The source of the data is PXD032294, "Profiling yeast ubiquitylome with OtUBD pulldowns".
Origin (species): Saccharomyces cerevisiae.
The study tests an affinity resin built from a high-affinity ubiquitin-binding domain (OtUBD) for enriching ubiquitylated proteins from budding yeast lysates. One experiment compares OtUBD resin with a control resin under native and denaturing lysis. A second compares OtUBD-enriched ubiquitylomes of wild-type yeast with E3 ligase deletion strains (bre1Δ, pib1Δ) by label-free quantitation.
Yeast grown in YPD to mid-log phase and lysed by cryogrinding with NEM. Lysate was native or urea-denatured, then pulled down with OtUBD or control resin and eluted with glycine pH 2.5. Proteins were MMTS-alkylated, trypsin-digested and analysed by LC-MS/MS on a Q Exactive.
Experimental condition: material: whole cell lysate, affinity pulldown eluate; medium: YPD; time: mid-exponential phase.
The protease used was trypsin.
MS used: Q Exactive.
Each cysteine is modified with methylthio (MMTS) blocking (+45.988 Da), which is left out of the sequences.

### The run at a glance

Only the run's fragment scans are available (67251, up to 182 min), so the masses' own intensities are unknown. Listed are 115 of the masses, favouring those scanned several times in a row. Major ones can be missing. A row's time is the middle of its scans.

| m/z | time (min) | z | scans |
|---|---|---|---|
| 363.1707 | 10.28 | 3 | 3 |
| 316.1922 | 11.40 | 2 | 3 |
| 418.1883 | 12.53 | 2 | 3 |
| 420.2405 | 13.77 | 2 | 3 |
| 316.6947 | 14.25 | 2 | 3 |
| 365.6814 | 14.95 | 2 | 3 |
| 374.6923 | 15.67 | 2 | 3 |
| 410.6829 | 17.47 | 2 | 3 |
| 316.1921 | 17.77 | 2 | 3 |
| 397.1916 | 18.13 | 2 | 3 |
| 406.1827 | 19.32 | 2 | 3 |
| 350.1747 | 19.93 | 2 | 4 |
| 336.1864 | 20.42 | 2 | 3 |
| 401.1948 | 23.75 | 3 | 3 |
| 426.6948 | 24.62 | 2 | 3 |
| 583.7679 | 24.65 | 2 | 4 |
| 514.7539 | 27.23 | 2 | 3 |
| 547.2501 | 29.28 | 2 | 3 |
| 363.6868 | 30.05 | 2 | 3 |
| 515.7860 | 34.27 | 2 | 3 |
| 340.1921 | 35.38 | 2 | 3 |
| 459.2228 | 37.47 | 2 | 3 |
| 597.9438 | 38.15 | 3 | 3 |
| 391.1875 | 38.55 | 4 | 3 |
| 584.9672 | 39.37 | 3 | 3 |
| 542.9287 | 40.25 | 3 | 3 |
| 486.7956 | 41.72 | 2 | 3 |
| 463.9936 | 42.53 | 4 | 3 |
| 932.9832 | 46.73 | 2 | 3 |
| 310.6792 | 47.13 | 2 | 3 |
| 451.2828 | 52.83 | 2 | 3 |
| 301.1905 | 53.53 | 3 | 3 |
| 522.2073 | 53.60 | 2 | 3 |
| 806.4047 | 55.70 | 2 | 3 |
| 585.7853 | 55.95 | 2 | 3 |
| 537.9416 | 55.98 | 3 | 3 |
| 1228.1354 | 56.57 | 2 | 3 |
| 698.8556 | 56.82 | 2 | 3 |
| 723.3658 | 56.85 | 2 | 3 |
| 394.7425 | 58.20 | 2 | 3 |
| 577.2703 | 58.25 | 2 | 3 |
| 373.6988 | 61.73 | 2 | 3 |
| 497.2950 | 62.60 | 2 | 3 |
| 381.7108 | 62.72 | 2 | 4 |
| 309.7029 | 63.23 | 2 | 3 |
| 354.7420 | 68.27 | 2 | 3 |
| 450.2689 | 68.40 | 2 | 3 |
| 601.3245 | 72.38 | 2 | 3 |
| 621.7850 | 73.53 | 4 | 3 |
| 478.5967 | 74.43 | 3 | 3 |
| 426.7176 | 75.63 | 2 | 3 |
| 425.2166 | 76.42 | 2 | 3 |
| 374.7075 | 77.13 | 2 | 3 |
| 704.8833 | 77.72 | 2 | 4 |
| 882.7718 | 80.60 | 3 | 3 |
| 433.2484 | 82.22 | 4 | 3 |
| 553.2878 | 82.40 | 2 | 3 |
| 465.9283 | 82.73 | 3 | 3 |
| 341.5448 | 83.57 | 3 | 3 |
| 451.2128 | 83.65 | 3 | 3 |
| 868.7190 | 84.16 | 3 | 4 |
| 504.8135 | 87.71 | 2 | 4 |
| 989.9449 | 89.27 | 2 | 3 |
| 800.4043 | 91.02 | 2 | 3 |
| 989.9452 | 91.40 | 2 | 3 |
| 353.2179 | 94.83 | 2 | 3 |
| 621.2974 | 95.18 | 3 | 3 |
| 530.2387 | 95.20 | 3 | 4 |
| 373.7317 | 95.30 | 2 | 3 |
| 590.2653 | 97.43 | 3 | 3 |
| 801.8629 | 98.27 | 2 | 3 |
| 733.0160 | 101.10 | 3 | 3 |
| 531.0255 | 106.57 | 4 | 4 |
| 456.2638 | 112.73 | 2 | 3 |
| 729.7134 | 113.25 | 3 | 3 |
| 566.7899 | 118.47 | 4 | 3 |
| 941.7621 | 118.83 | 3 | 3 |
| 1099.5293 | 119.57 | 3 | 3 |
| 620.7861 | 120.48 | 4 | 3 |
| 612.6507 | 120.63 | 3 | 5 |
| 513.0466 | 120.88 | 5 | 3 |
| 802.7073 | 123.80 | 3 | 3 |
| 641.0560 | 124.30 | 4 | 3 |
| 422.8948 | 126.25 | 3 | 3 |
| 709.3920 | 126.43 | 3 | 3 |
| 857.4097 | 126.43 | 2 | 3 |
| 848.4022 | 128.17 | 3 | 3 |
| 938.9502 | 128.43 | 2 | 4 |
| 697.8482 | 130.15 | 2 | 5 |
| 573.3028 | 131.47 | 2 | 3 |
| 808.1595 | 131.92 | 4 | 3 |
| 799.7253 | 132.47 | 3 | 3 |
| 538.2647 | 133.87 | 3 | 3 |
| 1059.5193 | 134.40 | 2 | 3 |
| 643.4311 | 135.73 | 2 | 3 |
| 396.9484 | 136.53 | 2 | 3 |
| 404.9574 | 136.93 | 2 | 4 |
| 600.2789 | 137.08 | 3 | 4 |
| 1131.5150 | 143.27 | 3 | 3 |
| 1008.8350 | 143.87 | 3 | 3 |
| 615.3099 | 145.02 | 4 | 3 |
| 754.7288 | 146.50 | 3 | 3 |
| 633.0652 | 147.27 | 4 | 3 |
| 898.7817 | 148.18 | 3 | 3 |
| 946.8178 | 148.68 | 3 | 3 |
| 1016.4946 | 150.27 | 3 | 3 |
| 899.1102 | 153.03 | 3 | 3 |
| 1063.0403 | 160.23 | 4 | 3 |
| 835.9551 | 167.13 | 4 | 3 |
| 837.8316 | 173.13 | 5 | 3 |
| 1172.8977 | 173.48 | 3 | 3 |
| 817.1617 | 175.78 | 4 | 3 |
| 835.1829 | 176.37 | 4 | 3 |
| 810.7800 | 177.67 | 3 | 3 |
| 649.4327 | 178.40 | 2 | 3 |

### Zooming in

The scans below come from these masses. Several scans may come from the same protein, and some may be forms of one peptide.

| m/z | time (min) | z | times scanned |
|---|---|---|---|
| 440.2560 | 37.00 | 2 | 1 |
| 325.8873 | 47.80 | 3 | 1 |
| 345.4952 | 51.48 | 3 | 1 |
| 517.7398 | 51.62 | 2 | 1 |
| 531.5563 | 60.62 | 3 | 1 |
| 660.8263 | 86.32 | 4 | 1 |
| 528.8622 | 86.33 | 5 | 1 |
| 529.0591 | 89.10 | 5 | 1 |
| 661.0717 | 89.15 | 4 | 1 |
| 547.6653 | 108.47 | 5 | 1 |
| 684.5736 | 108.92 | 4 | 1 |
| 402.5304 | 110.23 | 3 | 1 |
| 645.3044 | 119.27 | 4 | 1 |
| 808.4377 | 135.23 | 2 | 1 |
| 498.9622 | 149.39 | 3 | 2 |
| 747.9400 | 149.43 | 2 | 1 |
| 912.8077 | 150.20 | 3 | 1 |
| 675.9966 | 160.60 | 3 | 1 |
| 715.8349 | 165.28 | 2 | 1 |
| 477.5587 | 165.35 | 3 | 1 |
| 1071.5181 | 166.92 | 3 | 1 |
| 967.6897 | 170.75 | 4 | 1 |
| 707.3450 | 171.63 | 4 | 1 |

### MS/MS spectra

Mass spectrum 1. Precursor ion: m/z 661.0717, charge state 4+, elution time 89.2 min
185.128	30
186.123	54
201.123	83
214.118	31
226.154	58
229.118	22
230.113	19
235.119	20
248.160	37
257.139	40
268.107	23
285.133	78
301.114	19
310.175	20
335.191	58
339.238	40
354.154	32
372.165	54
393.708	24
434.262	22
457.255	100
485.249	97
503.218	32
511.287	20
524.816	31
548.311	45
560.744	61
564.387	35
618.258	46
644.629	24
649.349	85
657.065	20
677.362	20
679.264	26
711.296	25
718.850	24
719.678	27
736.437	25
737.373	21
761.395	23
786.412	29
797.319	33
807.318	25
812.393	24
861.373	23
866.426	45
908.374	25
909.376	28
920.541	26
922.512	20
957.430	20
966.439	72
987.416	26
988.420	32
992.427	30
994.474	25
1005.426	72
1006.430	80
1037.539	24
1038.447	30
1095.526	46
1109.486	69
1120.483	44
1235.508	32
Fragment annotation:
248.160: y2
335.191: y3
434.262: y4
548.311: y5
649.349: y6
786.412: y7
393.708: y7++
992.427: y9
1120.483: y11
560.744: y11++
1235.508: y12
618.258: y12++
711.296: y13++
797.319: y15++
861.373: y16++
966.439: y18++
644.629: y18+++
719.678: y20+++
201.123: b2
485.249: b4
920.541: b8
524.816: b9++
761.395: b13++
957.430: y18-H2O++
457.255: a4
186.123: KG internal
214.118: NV internal
226.154: PK internal
235.119: HP internal
257.139: FH-CO internal
285.133: FH internal
301.114: N(deam)GAG internal
339.238: KPL internal
354.154: SFH-H2O internal
372.165: SFH internal
511.287: PLKGD internal
564.387: PKPLK internal
Top candidate: ISFHPKPLKGDWN(deam)GAGCHTNVSTK, probability 0.99

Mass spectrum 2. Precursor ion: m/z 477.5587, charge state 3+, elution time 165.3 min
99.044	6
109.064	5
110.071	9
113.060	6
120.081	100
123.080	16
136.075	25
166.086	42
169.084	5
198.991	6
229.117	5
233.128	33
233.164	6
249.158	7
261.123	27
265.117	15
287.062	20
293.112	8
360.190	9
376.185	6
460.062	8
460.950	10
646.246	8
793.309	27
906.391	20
Fragment annotation:
166.086: y1
287.062: b2
646.246: b5
793.309: b6
906.391: b7
233.128: PY-CO internal
261.123: PY internal
360.190: PYV internal
110.071: Imm-H
120.081: Imm-F
136.075: Imm-Y
Top candidate: HCPYVFIPYVF, probability 0.99

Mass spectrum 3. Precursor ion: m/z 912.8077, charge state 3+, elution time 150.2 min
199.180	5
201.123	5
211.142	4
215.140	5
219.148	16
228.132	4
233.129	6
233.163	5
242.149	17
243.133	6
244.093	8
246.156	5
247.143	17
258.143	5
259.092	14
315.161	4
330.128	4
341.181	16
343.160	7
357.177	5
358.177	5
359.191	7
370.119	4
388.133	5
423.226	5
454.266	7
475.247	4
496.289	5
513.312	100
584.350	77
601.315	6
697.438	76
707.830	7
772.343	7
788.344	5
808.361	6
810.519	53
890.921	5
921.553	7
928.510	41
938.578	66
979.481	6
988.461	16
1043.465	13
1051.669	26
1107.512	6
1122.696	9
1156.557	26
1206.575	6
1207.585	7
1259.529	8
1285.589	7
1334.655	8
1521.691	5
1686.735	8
Fragment annotation:
246.156: y2
513.312: y5
584.350: y6
697.438: y7
810.519: y8
938.578: y9
1051.669: y10
1122.696: y11
358.177: b7++
1043.465: b10
1156.557: b11
1285.589: b12
707.830: b13++
772.343: b14++
496.289: y5-NH3
921.553: y9-NH3
890.921: b17-H2O++
215.140: LE-CO internal
242.149: IQ internal
243.133: LE internal
259.092: EE internal
330.128: EEA internal
388.133: EEE internal
Top candidate: KNTGEANNDVLEEEAAIQLIAPGIAR, probability 0.99

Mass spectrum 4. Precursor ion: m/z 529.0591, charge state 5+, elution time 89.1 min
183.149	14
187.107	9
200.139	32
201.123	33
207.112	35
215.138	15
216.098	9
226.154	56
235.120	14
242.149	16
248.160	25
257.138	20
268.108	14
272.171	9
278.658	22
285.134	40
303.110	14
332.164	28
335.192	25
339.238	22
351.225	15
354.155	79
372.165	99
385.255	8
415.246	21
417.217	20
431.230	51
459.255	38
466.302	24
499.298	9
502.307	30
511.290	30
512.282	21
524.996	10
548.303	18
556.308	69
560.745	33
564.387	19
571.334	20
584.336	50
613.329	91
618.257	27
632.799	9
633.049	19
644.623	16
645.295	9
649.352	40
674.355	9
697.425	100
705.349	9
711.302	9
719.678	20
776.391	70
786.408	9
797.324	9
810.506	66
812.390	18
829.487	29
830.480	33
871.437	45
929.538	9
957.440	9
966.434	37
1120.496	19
Same neutral mass as scan 1, at another charge and at about the same time. Recurring here: scan 1's y11, y11++, y12++, y13++, y15++, y18++, y18+++ and y20+++.
Fragment annotation:
248.160: y2
335.192: y3
548.303: y5
649.352: y6
786.408: y7
1120.496: y11
560.745: y11++
618.257: y12++
711.302: y13++
797.324: y15++
966.434: y18++
644.623: y18+++
719.678: y20+++
201.123: b2
957.440: y18-H2O++
Top candidate: ISFHPKPLKGDWN(deam)GAGCHTNVSTK, probability 0.98

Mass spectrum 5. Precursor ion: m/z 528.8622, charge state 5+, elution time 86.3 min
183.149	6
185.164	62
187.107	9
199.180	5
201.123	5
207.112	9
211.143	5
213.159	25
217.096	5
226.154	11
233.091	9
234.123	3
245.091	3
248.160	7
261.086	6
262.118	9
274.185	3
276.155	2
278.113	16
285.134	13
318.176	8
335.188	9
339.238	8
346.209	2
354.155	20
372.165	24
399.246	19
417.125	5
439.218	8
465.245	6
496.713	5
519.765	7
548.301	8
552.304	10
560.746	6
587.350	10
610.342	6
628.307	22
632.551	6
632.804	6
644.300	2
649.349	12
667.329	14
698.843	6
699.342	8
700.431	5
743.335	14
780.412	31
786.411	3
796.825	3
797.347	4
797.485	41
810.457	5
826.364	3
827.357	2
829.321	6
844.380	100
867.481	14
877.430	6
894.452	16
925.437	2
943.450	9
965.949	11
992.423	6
Compared with scan 1, the neutral mass is about 0.98 Da lighter. Recurring here: that scan's b2, y2, y3, y5, y6, y7, y9 and y11++. Shifted by that mass, divided by the ion's charge: that scan's y15++ to 796.825, y18++ to 965.949, y18+++ to 644.300.
Fragment annotation:
248.160: y2
335.188: y3
548.301: y5
649.349: y6
786.411: y7
992.423: y9
496.713: y9++
560.746: y11++
796.825: y15++
965.949: y18++
644.300: y18+++
201.123: b2
234.123: b4-H2O++
780.412: b14-H2O++
Top candidate: ISFHPKPLKGDWNGAGCHTNVSTK, probability 0.90

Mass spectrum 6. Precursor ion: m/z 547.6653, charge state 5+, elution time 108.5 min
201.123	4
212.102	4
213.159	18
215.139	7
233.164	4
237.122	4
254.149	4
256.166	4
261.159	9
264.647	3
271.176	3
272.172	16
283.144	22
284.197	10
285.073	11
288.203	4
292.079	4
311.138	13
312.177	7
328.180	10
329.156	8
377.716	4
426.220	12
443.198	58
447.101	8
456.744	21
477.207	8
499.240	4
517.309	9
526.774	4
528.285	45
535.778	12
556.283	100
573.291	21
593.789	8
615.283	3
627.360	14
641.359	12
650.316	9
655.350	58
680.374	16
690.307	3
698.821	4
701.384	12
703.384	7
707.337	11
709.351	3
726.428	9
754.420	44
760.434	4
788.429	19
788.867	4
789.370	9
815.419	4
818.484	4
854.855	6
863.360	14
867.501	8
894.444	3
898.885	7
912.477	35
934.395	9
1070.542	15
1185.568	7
Fragment annotation:
312.177: y2
426.220: y3
573.291: y4
701.384: y5
815.419: y6
912.477: y7
456.744: y7++
1070.542: y9
535.778: y9++
1185.568: y10
650.316: y11++
707.337: y12++
788.867: y13++
863.360: y14++
898.885: y15++
934.395: y16++
329.156: b3
443.198: b4
556.283: b5
655.350: b6
328.180: b6++
754.420: b7
377.716: b7++
867.501: b8
526.774: y9-H2O++
698.821: y12-NH3++
854.855: y14-NH3++
528.285: a5
627.360: a6
726.428: a7
212.102: PN internal
213.159: IV internal
256.166: LAA internal
284.197: VLA internal
292.079: AAC internal
Top candidate: RGDNIVVLAACYNNDGTPNKFNHR, probability 0.99

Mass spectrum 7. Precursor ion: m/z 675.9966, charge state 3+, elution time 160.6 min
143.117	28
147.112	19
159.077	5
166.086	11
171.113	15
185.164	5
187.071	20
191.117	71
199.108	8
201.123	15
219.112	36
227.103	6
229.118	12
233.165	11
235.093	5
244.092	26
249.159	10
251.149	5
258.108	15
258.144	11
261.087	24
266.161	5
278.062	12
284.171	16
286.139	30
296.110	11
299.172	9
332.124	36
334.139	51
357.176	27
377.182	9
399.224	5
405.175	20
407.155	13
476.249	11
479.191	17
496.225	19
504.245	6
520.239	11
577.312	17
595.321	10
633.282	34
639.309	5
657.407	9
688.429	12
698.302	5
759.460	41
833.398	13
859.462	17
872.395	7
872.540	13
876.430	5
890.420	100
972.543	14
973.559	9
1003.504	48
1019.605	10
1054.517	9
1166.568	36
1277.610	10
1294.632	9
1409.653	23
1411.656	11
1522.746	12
Fragment annotation:
147.112: y1
296.110: y2
496.225: y4
633.282: y5
833.398: y7
890.420: y8
1003.504: y9
1166.568: y10
1294.632: y11
1409.653: y12
1522.746: y13
219.112: b2
334.139: b3
405.175: b4
504.245: b5
1277.610: y11-NH3
639.309: y11-NH3++
191.117: a2
377.182: a4
476.249: a5
143.117: AV-CO internal
159.077: AD-CO internal
171.113: AV internal
187.071: AD internal
201.123: SI internal
229.118: LD internal
244.092: DQ internal
251.149: IH internal
258.108: ADA internal
258.144: IGS internal
286.139: DAV internal
357.176: LDQ internal
399.224: DAVL internal
407.155: DQY internal
520.239: LDQY internal
Top candidate: FADAVLDQYIGSIHSLCK, probability 0.99

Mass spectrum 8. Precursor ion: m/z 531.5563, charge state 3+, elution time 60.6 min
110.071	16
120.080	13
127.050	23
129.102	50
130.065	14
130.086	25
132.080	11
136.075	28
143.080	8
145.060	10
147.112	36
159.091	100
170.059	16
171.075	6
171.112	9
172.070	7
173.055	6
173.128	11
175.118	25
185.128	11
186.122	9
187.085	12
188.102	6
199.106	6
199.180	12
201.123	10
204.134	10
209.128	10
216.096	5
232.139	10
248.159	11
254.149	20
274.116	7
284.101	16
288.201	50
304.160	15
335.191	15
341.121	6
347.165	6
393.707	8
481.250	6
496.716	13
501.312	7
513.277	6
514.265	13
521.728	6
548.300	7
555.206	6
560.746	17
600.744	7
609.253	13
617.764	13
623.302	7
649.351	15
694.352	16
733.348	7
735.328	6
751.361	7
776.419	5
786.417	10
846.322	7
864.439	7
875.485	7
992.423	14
Relative to scan 5, this peptide measures about 1047.63 Da lighter. Shared peaks include that scan's y2, y3, y5, y6, y9, y9++ and y11++.
Fragment annotation:
147.112: y1
248.159: y2
335.191: y3
548.300: y5
649.351: y6
393.707: y7++
992.423: y9
496.716: y9++
560.746: y11++
617.764: y12++
173.055: b2
129.102: y1-H2O
130.086: y1-NH3
609.253: y12-NH3++
341.121: b3-H2O
145.060: a2
110.071: Imm-H
159.091: Imm-W
Top candidate: GDWNGAGCHTNVSTK, probability 0.99

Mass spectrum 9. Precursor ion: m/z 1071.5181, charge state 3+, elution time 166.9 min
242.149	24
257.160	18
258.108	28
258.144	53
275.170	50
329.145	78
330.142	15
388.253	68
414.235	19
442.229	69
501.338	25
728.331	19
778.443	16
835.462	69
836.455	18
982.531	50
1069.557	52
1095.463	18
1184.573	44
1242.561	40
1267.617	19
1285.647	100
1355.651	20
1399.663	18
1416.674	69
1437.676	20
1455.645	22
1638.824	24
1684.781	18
Fragment annotation:
275.170: y2
388.253: y3
501.338: y4
778.443: y6
835.462: y7
982.531: y8
1069.557: y9
1184.573: y10
1285.647: y11
1416.674: y12
258.108: b3
329.145: b4
442.229: b5
1455.645: b13
728.331: b13++
257.160: y2-H2O
258.144: y2-NH3
1267.617: y11-H2O
1399.663: y12-NH3
414.235: a5
242.149: IQ internal
Top candidate: AADAIFEETKDYTVELMTDSFGNYLIQK, probability 0.99

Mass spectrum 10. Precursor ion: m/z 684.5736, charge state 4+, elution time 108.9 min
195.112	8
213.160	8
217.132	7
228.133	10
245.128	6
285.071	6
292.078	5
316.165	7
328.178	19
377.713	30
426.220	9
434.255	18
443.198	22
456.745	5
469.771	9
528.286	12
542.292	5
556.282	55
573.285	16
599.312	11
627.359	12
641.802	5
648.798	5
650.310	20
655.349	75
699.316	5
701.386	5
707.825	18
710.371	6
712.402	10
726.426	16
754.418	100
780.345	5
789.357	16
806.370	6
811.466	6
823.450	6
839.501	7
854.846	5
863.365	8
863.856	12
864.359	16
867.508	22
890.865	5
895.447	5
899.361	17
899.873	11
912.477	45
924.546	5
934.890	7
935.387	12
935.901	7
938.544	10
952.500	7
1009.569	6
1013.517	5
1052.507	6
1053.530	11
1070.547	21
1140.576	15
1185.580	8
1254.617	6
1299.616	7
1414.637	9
Relative to scan 6, the neutral mass is about 0.98 Da heavier. Shared peaks include that scan's y3, y4, y5, y7, y7++, y9, y10 and y11++. Moved by the same mass, divided by the ion's charge: scan 6's y12++ to 707.825, y13++ to 789.357, y14++ to 863.856, y16++ to 934.890.
Fragment annotation:
426.220: y3
573.285: y4
701.386: y5
912.477: y7
456.745: y7++
1013.517: y8
1070.547: y9
1185.580: y10
1299.616: y11
650.310: y11++
1414.637: y12
707.825: y12++
789.357: y13++
863.856: y14++
934.890: y16++
443.198: b4
556.282: b5
655.349: b6
328.178: b6++
754.418: b7
377.713: b7++
867.508: b8
434.255: b8++
938.544: b9
469.771: b9++
1009.569: b10
895.447: y7-NH3
1053.530: y9-NH3
641.802: y11-NH3++
699.316: y12-NH3++
780.345: y13-H2O++
854.846: y14-H2O++
890.865: y15-NH3++
528.286: a5
627.359: a6
726.426: a7
839.501: a8
213.160: IV internal
228.133: NI internal
292.078: AAC internal
864.359: y14++ iso1
935.387: y16++ iso1
Top candidate: RGDNIVVLAACYN(deam)NDGTPNKFNHR, probability 0.98

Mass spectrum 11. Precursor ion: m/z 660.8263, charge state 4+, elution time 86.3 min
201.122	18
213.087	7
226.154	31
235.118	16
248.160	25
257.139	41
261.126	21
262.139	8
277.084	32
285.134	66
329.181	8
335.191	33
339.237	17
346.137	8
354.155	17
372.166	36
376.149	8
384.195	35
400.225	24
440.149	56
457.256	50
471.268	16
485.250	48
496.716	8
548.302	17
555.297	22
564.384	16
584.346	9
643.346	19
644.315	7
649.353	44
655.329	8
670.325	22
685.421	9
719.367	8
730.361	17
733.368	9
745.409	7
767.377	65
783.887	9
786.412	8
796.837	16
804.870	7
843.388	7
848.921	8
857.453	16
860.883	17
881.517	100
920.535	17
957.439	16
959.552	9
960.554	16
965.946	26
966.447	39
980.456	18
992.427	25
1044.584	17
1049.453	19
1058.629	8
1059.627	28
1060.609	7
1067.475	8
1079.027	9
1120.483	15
Same neutral mass as scan 5, at another charge and at about the same time. Shared peaks include scan 5's y3, y5, y6, y7, y9, y9++, y15++ and y18++.
Fragment annotation:
248.160: y2
335.191: y3
548.302: y5
649.353: y6
786.412: y7
992.427: y9
496.716: y9++
1120.483: y11
796.837: y15++
860.883: y16++
965.946: y18++
201.122: b2
485.250: b4
920.535: b8
957.439: y18-NH3++
457.256: a4
339.237: KPL internal
354.155: SFH-H2O internal
372.166: SFH internal
564.384: PKPLK internal
966.447: y18++ iso1
Top candidate: ISFHPKPLKGDWNGAGCHTNVSTK, probability 0.99

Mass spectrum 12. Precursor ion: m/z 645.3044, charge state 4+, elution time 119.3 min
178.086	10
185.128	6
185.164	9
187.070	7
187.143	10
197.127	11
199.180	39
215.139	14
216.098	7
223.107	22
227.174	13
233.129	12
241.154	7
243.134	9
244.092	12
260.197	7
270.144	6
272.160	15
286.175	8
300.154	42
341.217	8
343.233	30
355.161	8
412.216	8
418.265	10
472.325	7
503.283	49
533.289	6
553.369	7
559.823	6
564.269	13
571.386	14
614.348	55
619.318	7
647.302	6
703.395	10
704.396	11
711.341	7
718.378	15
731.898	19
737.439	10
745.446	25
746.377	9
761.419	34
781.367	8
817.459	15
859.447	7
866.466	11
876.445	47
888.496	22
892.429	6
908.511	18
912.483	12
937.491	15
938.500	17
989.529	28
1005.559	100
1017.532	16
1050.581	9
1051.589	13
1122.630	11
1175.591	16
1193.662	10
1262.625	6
Fragment annotation:
912.483: y7
Top candidate: GDNIVVLAACYNNDGTPNKFNHR, probability 0.60; something unlisted, probability 0.40
Probable co-eluting peptide: VHPGDIVVSGFNFGTGSSR (3+), giving y6 564.269, b6 619.318, y7 711.341, b8 817.459

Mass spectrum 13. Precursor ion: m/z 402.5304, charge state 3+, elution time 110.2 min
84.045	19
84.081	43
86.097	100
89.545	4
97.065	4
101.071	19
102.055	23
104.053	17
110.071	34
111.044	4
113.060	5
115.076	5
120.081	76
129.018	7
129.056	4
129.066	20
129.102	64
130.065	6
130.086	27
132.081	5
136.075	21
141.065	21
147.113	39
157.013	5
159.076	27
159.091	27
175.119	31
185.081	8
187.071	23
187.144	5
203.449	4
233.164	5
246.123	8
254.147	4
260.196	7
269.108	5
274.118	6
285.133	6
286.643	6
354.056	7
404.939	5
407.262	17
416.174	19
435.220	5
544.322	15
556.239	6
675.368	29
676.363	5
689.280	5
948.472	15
Fragment annotation:
147.113: y1
260.196: y2
407.262: y3
544.322: y4
675.368: y5
948.472: y7
129.066: b2
129.102: y1-H2O
130.086: y1-NH3
101.071: a2
159.076: GE-CO internal
187.071: GE internal
246.123: SW-CO internal
269.108: MH internal
274.118: SW internal
285.133: HF internal
416.174: MHF internal
84.045: Imm-E-H2O
84.081: Imm-K-NH3
86.097: Imm-L/I
102.055: Imm-E
104.053: Imm-M
110.071: Imm-H
120.081: Imm-F
159.091: Imm-W
Top candidate: AGESWMHFIK, probability 0.99

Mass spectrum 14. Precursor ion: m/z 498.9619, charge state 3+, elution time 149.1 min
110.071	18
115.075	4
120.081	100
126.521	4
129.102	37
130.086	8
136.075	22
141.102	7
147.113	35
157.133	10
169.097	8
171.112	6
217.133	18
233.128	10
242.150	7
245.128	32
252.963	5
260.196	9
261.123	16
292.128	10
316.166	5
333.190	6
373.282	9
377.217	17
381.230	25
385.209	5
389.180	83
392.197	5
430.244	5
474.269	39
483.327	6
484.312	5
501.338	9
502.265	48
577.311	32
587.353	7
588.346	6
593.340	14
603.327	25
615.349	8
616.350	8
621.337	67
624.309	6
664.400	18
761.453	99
Fragment annotation:
147.113: y1
260.196: y2
373.282: y3
501.338: y4
664.400: y5
761.453: y6
381.230: y6++
377.217: b3
474.269: b4
621.337: b5
129.102: y1-H2O
130.086: y1-NH3
483.327: y4-H2O
484.312: y4-NH3
603.327: b5-H2O
593.340: a5
217.133: FP-CO internal
233.128: PY-CO internal
242.150: QI internal
245.128: FP internal
261.123: PY internal
292.128: YQ internal
389.180: PYQ internal
392.197: FPF internal
502.265: LPYQ internal
615.349: PYQIL internal
120.081: Imm-F
136.075: Imm-Y
Top candidate: KTFPFLPYQILK, probability 0.99

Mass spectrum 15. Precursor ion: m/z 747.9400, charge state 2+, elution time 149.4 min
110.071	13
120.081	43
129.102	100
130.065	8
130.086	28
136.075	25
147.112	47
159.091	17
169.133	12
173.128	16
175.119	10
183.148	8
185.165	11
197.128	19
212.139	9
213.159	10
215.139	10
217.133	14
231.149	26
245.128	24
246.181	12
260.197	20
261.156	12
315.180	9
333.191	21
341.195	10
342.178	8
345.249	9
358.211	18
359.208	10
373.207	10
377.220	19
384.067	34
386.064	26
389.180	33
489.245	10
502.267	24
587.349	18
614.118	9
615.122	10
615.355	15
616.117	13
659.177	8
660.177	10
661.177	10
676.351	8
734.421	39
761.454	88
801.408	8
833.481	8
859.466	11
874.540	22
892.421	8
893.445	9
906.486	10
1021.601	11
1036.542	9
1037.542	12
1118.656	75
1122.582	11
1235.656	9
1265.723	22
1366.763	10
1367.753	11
Same neutral mass as scan 14, at another charge and at about the same time. The peaks in common include scan 14's b3, y1, y2 and y6.
Fragment annotation:
147.112: y1
260.197: y2
761.454: y6
874.540: y7
1021.601: y8
1118.656: y9
1265.723: y10
1366.763: y11
377.220: b3
734.421: b6
1122.582: b9
129.102: y1-H2O
130.086: y1-NH3
212.139: b2-H2O
359.208: b3-H2O
358.211: PFL internal
389.180: PYQ internal
502.267: LPYQ internal
120.081: Imm-F
136.075: Imm-Y
Top candidate: KTFPFLPYQILK, probability 0.99

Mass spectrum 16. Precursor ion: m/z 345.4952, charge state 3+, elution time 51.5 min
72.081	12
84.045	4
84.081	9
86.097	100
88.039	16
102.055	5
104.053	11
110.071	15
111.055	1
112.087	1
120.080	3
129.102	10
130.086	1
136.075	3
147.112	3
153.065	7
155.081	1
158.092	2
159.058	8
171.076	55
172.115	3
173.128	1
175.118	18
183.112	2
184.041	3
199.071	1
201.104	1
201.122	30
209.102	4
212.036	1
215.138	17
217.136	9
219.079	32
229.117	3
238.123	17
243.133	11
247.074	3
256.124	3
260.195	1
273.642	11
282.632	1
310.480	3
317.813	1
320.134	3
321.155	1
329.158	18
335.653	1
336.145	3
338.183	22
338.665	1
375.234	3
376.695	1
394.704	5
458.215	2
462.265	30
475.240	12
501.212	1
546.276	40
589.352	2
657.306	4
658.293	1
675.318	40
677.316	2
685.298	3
Fragment annotation:
175.118: y1
338.183: y2
475.240: y3
238.123: y3++
546.276: y4
273.642: y4++
675.318: y5
394.704: y6++
247.074: b2
158.092: y1-NH3
321.155: y2-NH3
458.215: y3-NH3
657.306: y5-H2O
658.293: y5-NH3
329.158: y5-H2O++
88.039: a1
219.079: a2
209.102: AH internal
215.138: IE-CO internal
243.133: IE internal
84.045: Imm-E-H2O
86.097: Imm-L/I
102.055: Imm-E
104.053: Imm-M
110.071: Imm-H
112.087: Imm-R-NH3
136.075: Imm-Y
Top candidate: DMIEAHYR, probability 0.99

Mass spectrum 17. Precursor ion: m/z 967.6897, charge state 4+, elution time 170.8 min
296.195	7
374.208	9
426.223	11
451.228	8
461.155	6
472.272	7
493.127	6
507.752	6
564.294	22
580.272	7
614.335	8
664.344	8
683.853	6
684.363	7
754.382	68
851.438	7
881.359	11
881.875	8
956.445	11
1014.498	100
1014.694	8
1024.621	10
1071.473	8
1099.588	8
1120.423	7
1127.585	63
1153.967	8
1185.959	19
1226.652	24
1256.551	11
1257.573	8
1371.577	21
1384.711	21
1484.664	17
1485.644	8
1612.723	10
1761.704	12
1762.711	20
Fragment annotation:
451.228: y3
580.272: y4
956.445: y7
1071.473: y8
1256.551: y10
1371.577: y11
1484.664: y12
1612.723: y14
1761.704: y15
881.359: y15++
1185.959: y20++
754.382: b7
851.438: b8
426.223: b8++
1014.498: b9
507.752: b9++
1127.585: b10
564.294: b10++
1226.652: b11
664.344: b12++
1384.711: b13
1153.967: y20-CH4SO++
683.853: b13-H2O++
1099.588: a10
374.208: PYL internal
1762.711: y15 iso1
Top candidate: RPASNIDPYLVTGIMCETVCGAIDNADM(ox)TKEFER, probability 0.99

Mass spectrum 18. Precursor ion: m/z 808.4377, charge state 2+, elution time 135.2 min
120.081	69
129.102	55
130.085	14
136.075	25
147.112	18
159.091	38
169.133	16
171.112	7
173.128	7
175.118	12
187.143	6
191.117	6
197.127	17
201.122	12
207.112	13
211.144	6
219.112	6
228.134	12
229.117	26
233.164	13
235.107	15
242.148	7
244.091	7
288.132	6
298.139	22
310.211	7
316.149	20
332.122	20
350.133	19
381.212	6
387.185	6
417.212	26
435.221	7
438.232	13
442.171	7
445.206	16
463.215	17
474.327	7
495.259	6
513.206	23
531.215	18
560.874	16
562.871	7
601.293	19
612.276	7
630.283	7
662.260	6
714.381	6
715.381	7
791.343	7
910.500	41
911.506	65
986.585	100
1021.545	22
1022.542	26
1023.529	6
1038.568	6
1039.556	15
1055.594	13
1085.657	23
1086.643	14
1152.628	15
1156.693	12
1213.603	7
Fragment annotation:
147.112: y1
474.327: y4
986.585: y9
1085.657: y10
1156.693: y11
531.215: b5
630.283: b6
129.102: y1-H2O
130.085: y1-NH3
442.171: b4-H2O
513.206: b5-H2O
612.276: b6-H2O
159.091: Imm-W
Top candidate: GDWTAVPTNSILTIK, probability 0.90

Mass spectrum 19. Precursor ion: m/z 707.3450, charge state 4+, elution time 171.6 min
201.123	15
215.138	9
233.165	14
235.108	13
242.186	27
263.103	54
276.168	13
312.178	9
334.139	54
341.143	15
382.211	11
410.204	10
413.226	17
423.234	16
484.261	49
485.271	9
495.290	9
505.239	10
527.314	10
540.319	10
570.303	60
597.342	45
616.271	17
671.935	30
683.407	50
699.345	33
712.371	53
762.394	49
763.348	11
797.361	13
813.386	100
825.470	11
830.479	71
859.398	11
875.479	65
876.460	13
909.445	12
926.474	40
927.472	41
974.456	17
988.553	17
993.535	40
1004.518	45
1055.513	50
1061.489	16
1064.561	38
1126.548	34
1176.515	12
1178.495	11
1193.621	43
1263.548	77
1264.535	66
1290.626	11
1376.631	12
Fragment annotation:
312.178: y2
413.226: y3
484.261: y4
597.342: y5
712.371: y6
974.456: y8
1061.489: y9
1176.515: y10
1263.548: y11
1376.631: y12
242.186: b2
1004.518: b8
334.139: FDA internal
341.143: PEN internal
423.234: IATH internal
616.271: PENFQ internal
Top candidate: LKPENFQFIFDAISDSCIDIATHR, probability 0.98

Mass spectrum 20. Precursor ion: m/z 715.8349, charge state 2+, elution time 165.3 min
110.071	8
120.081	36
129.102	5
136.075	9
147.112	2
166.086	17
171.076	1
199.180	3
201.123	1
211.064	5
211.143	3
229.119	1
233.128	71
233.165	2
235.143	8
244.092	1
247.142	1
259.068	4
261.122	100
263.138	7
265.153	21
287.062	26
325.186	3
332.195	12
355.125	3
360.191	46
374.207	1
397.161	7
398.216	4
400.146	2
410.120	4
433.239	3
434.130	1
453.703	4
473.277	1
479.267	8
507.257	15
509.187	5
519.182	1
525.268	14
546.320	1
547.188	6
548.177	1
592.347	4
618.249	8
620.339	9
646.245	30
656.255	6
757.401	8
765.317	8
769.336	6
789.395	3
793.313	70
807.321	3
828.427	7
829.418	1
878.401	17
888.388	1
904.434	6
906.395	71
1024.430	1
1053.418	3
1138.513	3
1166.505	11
The same neutral mass as scan 2, in a different charge state and at about the same time. The peaks in common include that scan's b2, b5, b6, b7 and y1.
Fragment annotation:
166.086: y1
265.153: y2
525.268: y4
287.062: b2
646.245: b5
793.313: b6
397.161: b6++
906.395: b7
453.703: b7++
1166.505: b9
247.142: y2-H2O
507.257: y4-H2O
888.388: b7-H2O
259.068: a2
618.249: a5
765.317: a6
878.401: a7
1138.513: a9
211.143: IP internal
233.128: PY-CO internal
235.143: YV-CO internal
261.122: PY internal
263.138: YV internal
360.191: PYV internal
374.207: IPY internal
410.120: CPY internal
473.277: IPYV internal
509.187: CPYV internal
620.339: PYVFI internal
110.071: Imm-H
120.081: Imm-F
136.075: Imm-Y
Top candidate: HCPYVFIPYVF, probability 0.99

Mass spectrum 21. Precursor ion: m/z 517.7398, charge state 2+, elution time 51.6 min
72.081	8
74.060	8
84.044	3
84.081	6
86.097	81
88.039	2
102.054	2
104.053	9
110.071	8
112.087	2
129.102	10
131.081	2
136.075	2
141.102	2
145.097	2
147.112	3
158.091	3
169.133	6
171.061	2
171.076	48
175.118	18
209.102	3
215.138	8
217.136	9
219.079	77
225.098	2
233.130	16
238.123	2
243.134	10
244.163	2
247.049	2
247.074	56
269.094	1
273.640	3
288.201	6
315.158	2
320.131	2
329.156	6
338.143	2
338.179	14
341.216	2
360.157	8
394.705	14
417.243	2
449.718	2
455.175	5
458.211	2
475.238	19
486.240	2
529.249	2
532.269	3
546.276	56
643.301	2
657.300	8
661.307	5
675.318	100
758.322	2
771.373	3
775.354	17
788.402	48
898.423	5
Same neutral mass as scan 16, at another charge and at about the same time. Recurring here: scan 16's b2, y1, y2, y3, y4, y4++, y5 and y6++.
Fragment annotation:
175.118: y1
338.179: y2
475.238: y3
546.276: y4
273.640: y4++
675.318: y5
788.402: y6
394.705: y6++
247.074: b2
360.157: b3
158.091: y1-NH3
458.211: y3-NH3
529.249: y4-NH3
329.156: y5-H2O++
771.373: y6-NH3
88.039: a1
219.079: a2
209.102: AH internal
215.138: IE-CO internal
243.134: IE internal
320.131: EAH-H2O internal
338.143: EAH internal
84.044: Imm-E-H2O
86.097: Imm-L/I
102.054: Imm-E
104.053: Imm-M
110.071: Imm-H
112.087: Imm-R-NH3
136.075: Imm-Y
Top candidate: DMIEAHYR, probability 0.99

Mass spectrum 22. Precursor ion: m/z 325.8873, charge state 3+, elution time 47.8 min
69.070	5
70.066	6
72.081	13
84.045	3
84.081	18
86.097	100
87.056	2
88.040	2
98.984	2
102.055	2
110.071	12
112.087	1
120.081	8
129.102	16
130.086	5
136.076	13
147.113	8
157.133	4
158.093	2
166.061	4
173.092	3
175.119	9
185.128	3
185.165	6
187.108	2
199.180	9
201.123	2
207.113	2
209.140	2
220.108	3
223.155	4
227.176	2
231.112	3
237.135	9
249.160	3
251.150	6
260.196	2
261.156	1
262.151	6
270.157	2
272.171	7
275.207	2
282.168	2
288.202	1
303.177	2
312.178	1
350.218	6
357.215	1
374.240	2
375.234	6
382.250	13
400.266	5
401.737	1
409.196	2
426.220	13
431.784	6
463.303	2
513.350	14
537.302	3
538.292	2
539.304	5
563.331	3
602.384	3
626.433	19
Fragment annotation:
175.119: y1
272.171: y2
400.266: y3
513.350: y4
626.433: y5
382.250: y6++
431.784: y7++
350.218: b3
463.303: b4
158.093: y1-NH3
185.165: a2
199.180: LL-CO internal
209.140: VH-CO internal
223.155: HL-CO internal
227.176: LL internal
237.135: VH internal
251.150: HL internal
70.066: Imm-P
72.081: Imm-V
84.081: Imm-K-NH3
86.097: Imm-L/I
110.071: Imm-H
112.087: Imm-R-NH3
Top candidate: IVHLLKPR, probability 0.99

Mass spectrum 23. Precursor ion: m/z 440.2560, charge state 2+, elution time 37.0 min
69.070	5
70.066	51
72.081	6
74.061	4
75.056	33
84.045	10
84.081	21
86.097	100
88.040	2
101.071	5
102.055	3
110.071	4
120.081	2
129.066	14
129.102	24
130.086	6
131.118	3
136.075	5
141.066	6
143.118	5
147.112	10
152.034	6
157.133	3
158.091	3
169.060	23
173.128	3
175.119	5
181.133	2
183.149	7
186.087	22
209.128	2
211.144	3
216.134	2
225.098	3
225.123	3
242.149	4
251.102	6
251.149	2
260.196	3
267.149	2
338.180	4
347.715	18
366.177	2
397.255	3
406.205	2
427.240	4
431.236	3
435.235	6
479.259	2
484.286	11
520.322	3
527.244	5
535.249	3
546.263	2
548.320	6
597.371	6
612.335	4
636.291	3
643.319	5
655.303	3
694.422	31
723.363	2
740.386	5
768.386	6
Fragment annotation:
147.112: y1
260.196: y2
397.255: y3
484.286: y4
597.371: y5
694.422: y6
347.715: y6++
186.087: b2
129.102: y1-H2O
130.086: y1-NH3
169.060: b2-NH3
158.091: a2
183.149: PL-CO internal
211.144: PL internal
225.098: SH internal
251.149: HL internal
338.180: LSH internal
435.235: PLSH internal
548.320: PLSHL internal
70.066: Imm-P
84.045: Imm-Q-NH3
84.081: Imm-K-NH3
86.097: Imm-L/I
101.071: Imm-Q
110.071: Imm-H
Top candidate: GQPLSHLK, probability 0.99

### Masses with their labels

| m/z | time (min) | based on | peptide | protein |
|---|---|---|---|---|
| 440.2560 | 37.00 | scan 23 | GQPLSHLK | ERG4 |
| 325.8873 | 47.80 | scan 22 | IVHLLKPR | PUF4 |
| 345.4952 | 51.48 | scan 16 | DMIEAHYR | GLN1 |
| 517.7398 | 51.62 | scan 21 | DMIEAHYR | GLN1 |
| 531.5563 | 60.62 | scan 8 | GDWNGAGCHTNVSTK | GLN1 |
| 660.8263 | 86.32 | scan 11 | ISFHPKPLKGDWNGAGCHTNVSTK | GLN1 |
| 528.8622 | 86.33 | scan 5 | ISFHPKPLKGDWNGAGCHTNVSTK | GLN1 |
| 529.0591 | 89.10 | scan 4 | ISFHPKPLKGDWN(deam)GAGCHTNVSTK | GLN1 |
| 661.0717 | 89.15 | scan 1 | ISFHPKPLKGDWN(deam)GAGCHTNVSTK | GLN1 |
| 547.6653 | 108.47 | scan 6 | RGDNIVVLAACYNNDGTPNKFNHR | GLN1 |
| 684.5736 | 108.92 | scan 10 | RGDNIVVLAACYN(deam)NDGTPNKFNHR | GLN1 |
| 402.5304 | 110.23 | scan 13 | AGESWMHFIK | ERG4 |
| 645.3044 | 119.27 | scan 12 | GDNIVVLAACYNNDGTPNKFNHR (uncertain) | GLN1, if the peptide is right |
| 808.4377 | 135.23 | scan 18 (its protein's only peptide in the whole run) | GDWTAVPTNSILTIK | DUG3 (rests on one peptide) |
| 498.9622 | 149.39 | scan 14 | KTFPFLPYQILK | ERG4 |
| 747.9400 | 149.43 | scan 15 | KTFPFLPYQILK | ERG4 |
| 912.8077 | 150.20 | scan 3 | KNTGEANNDVLEEEAAIQLIAPGIAR | DIE2 |
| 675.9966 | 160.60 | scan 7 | FADAVLDQYIGSIHSLCK | PUF4 |
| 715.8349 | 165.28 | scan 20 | HCPYVFIPYVF | ERG4 |
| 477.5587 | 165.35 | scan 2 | HCPYVFIPYVF | ERG4 |
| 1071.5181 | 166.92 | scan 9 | AADAIFEETKDYTVELMTDSFGNYLIQK | PUF4 |
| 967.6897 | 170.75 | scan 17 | RPASNIDPYLVTGIMCETVCGAIDNADM(ox)TKEFER | GLN1 |
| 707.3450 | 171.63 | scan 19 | LKPENFQFIFDAISDSCIDIATHR | PUF4 |

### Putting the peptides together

- Scans 1, 4, 5, 6, 8, 10, 11, 16, 17 and 21: 5 peptides of Glutamine synthetase (GLN1, P32288). These scans cover residues 88-111, 171-178, 233-256 and 334-367 of its 370 residues. Scan 12 may belong here too.
- Scans 2, 13, 14, 15, 20 and 23: 4 peptides of Delta(24(24(1)))-sterol reductase ERG4 (ERG4, P25340). These scans cover residues 76-85, 126-133, 368-379 and 463-473 of its 473 residues.
- Scans 7, 9, 19 and 22: 4 peptides of Pumilio homology domain family member 4 (PUF4, P25339). These scans cover residues 556-573, 592-619, 697-720 and 781-788 of its 888 residues.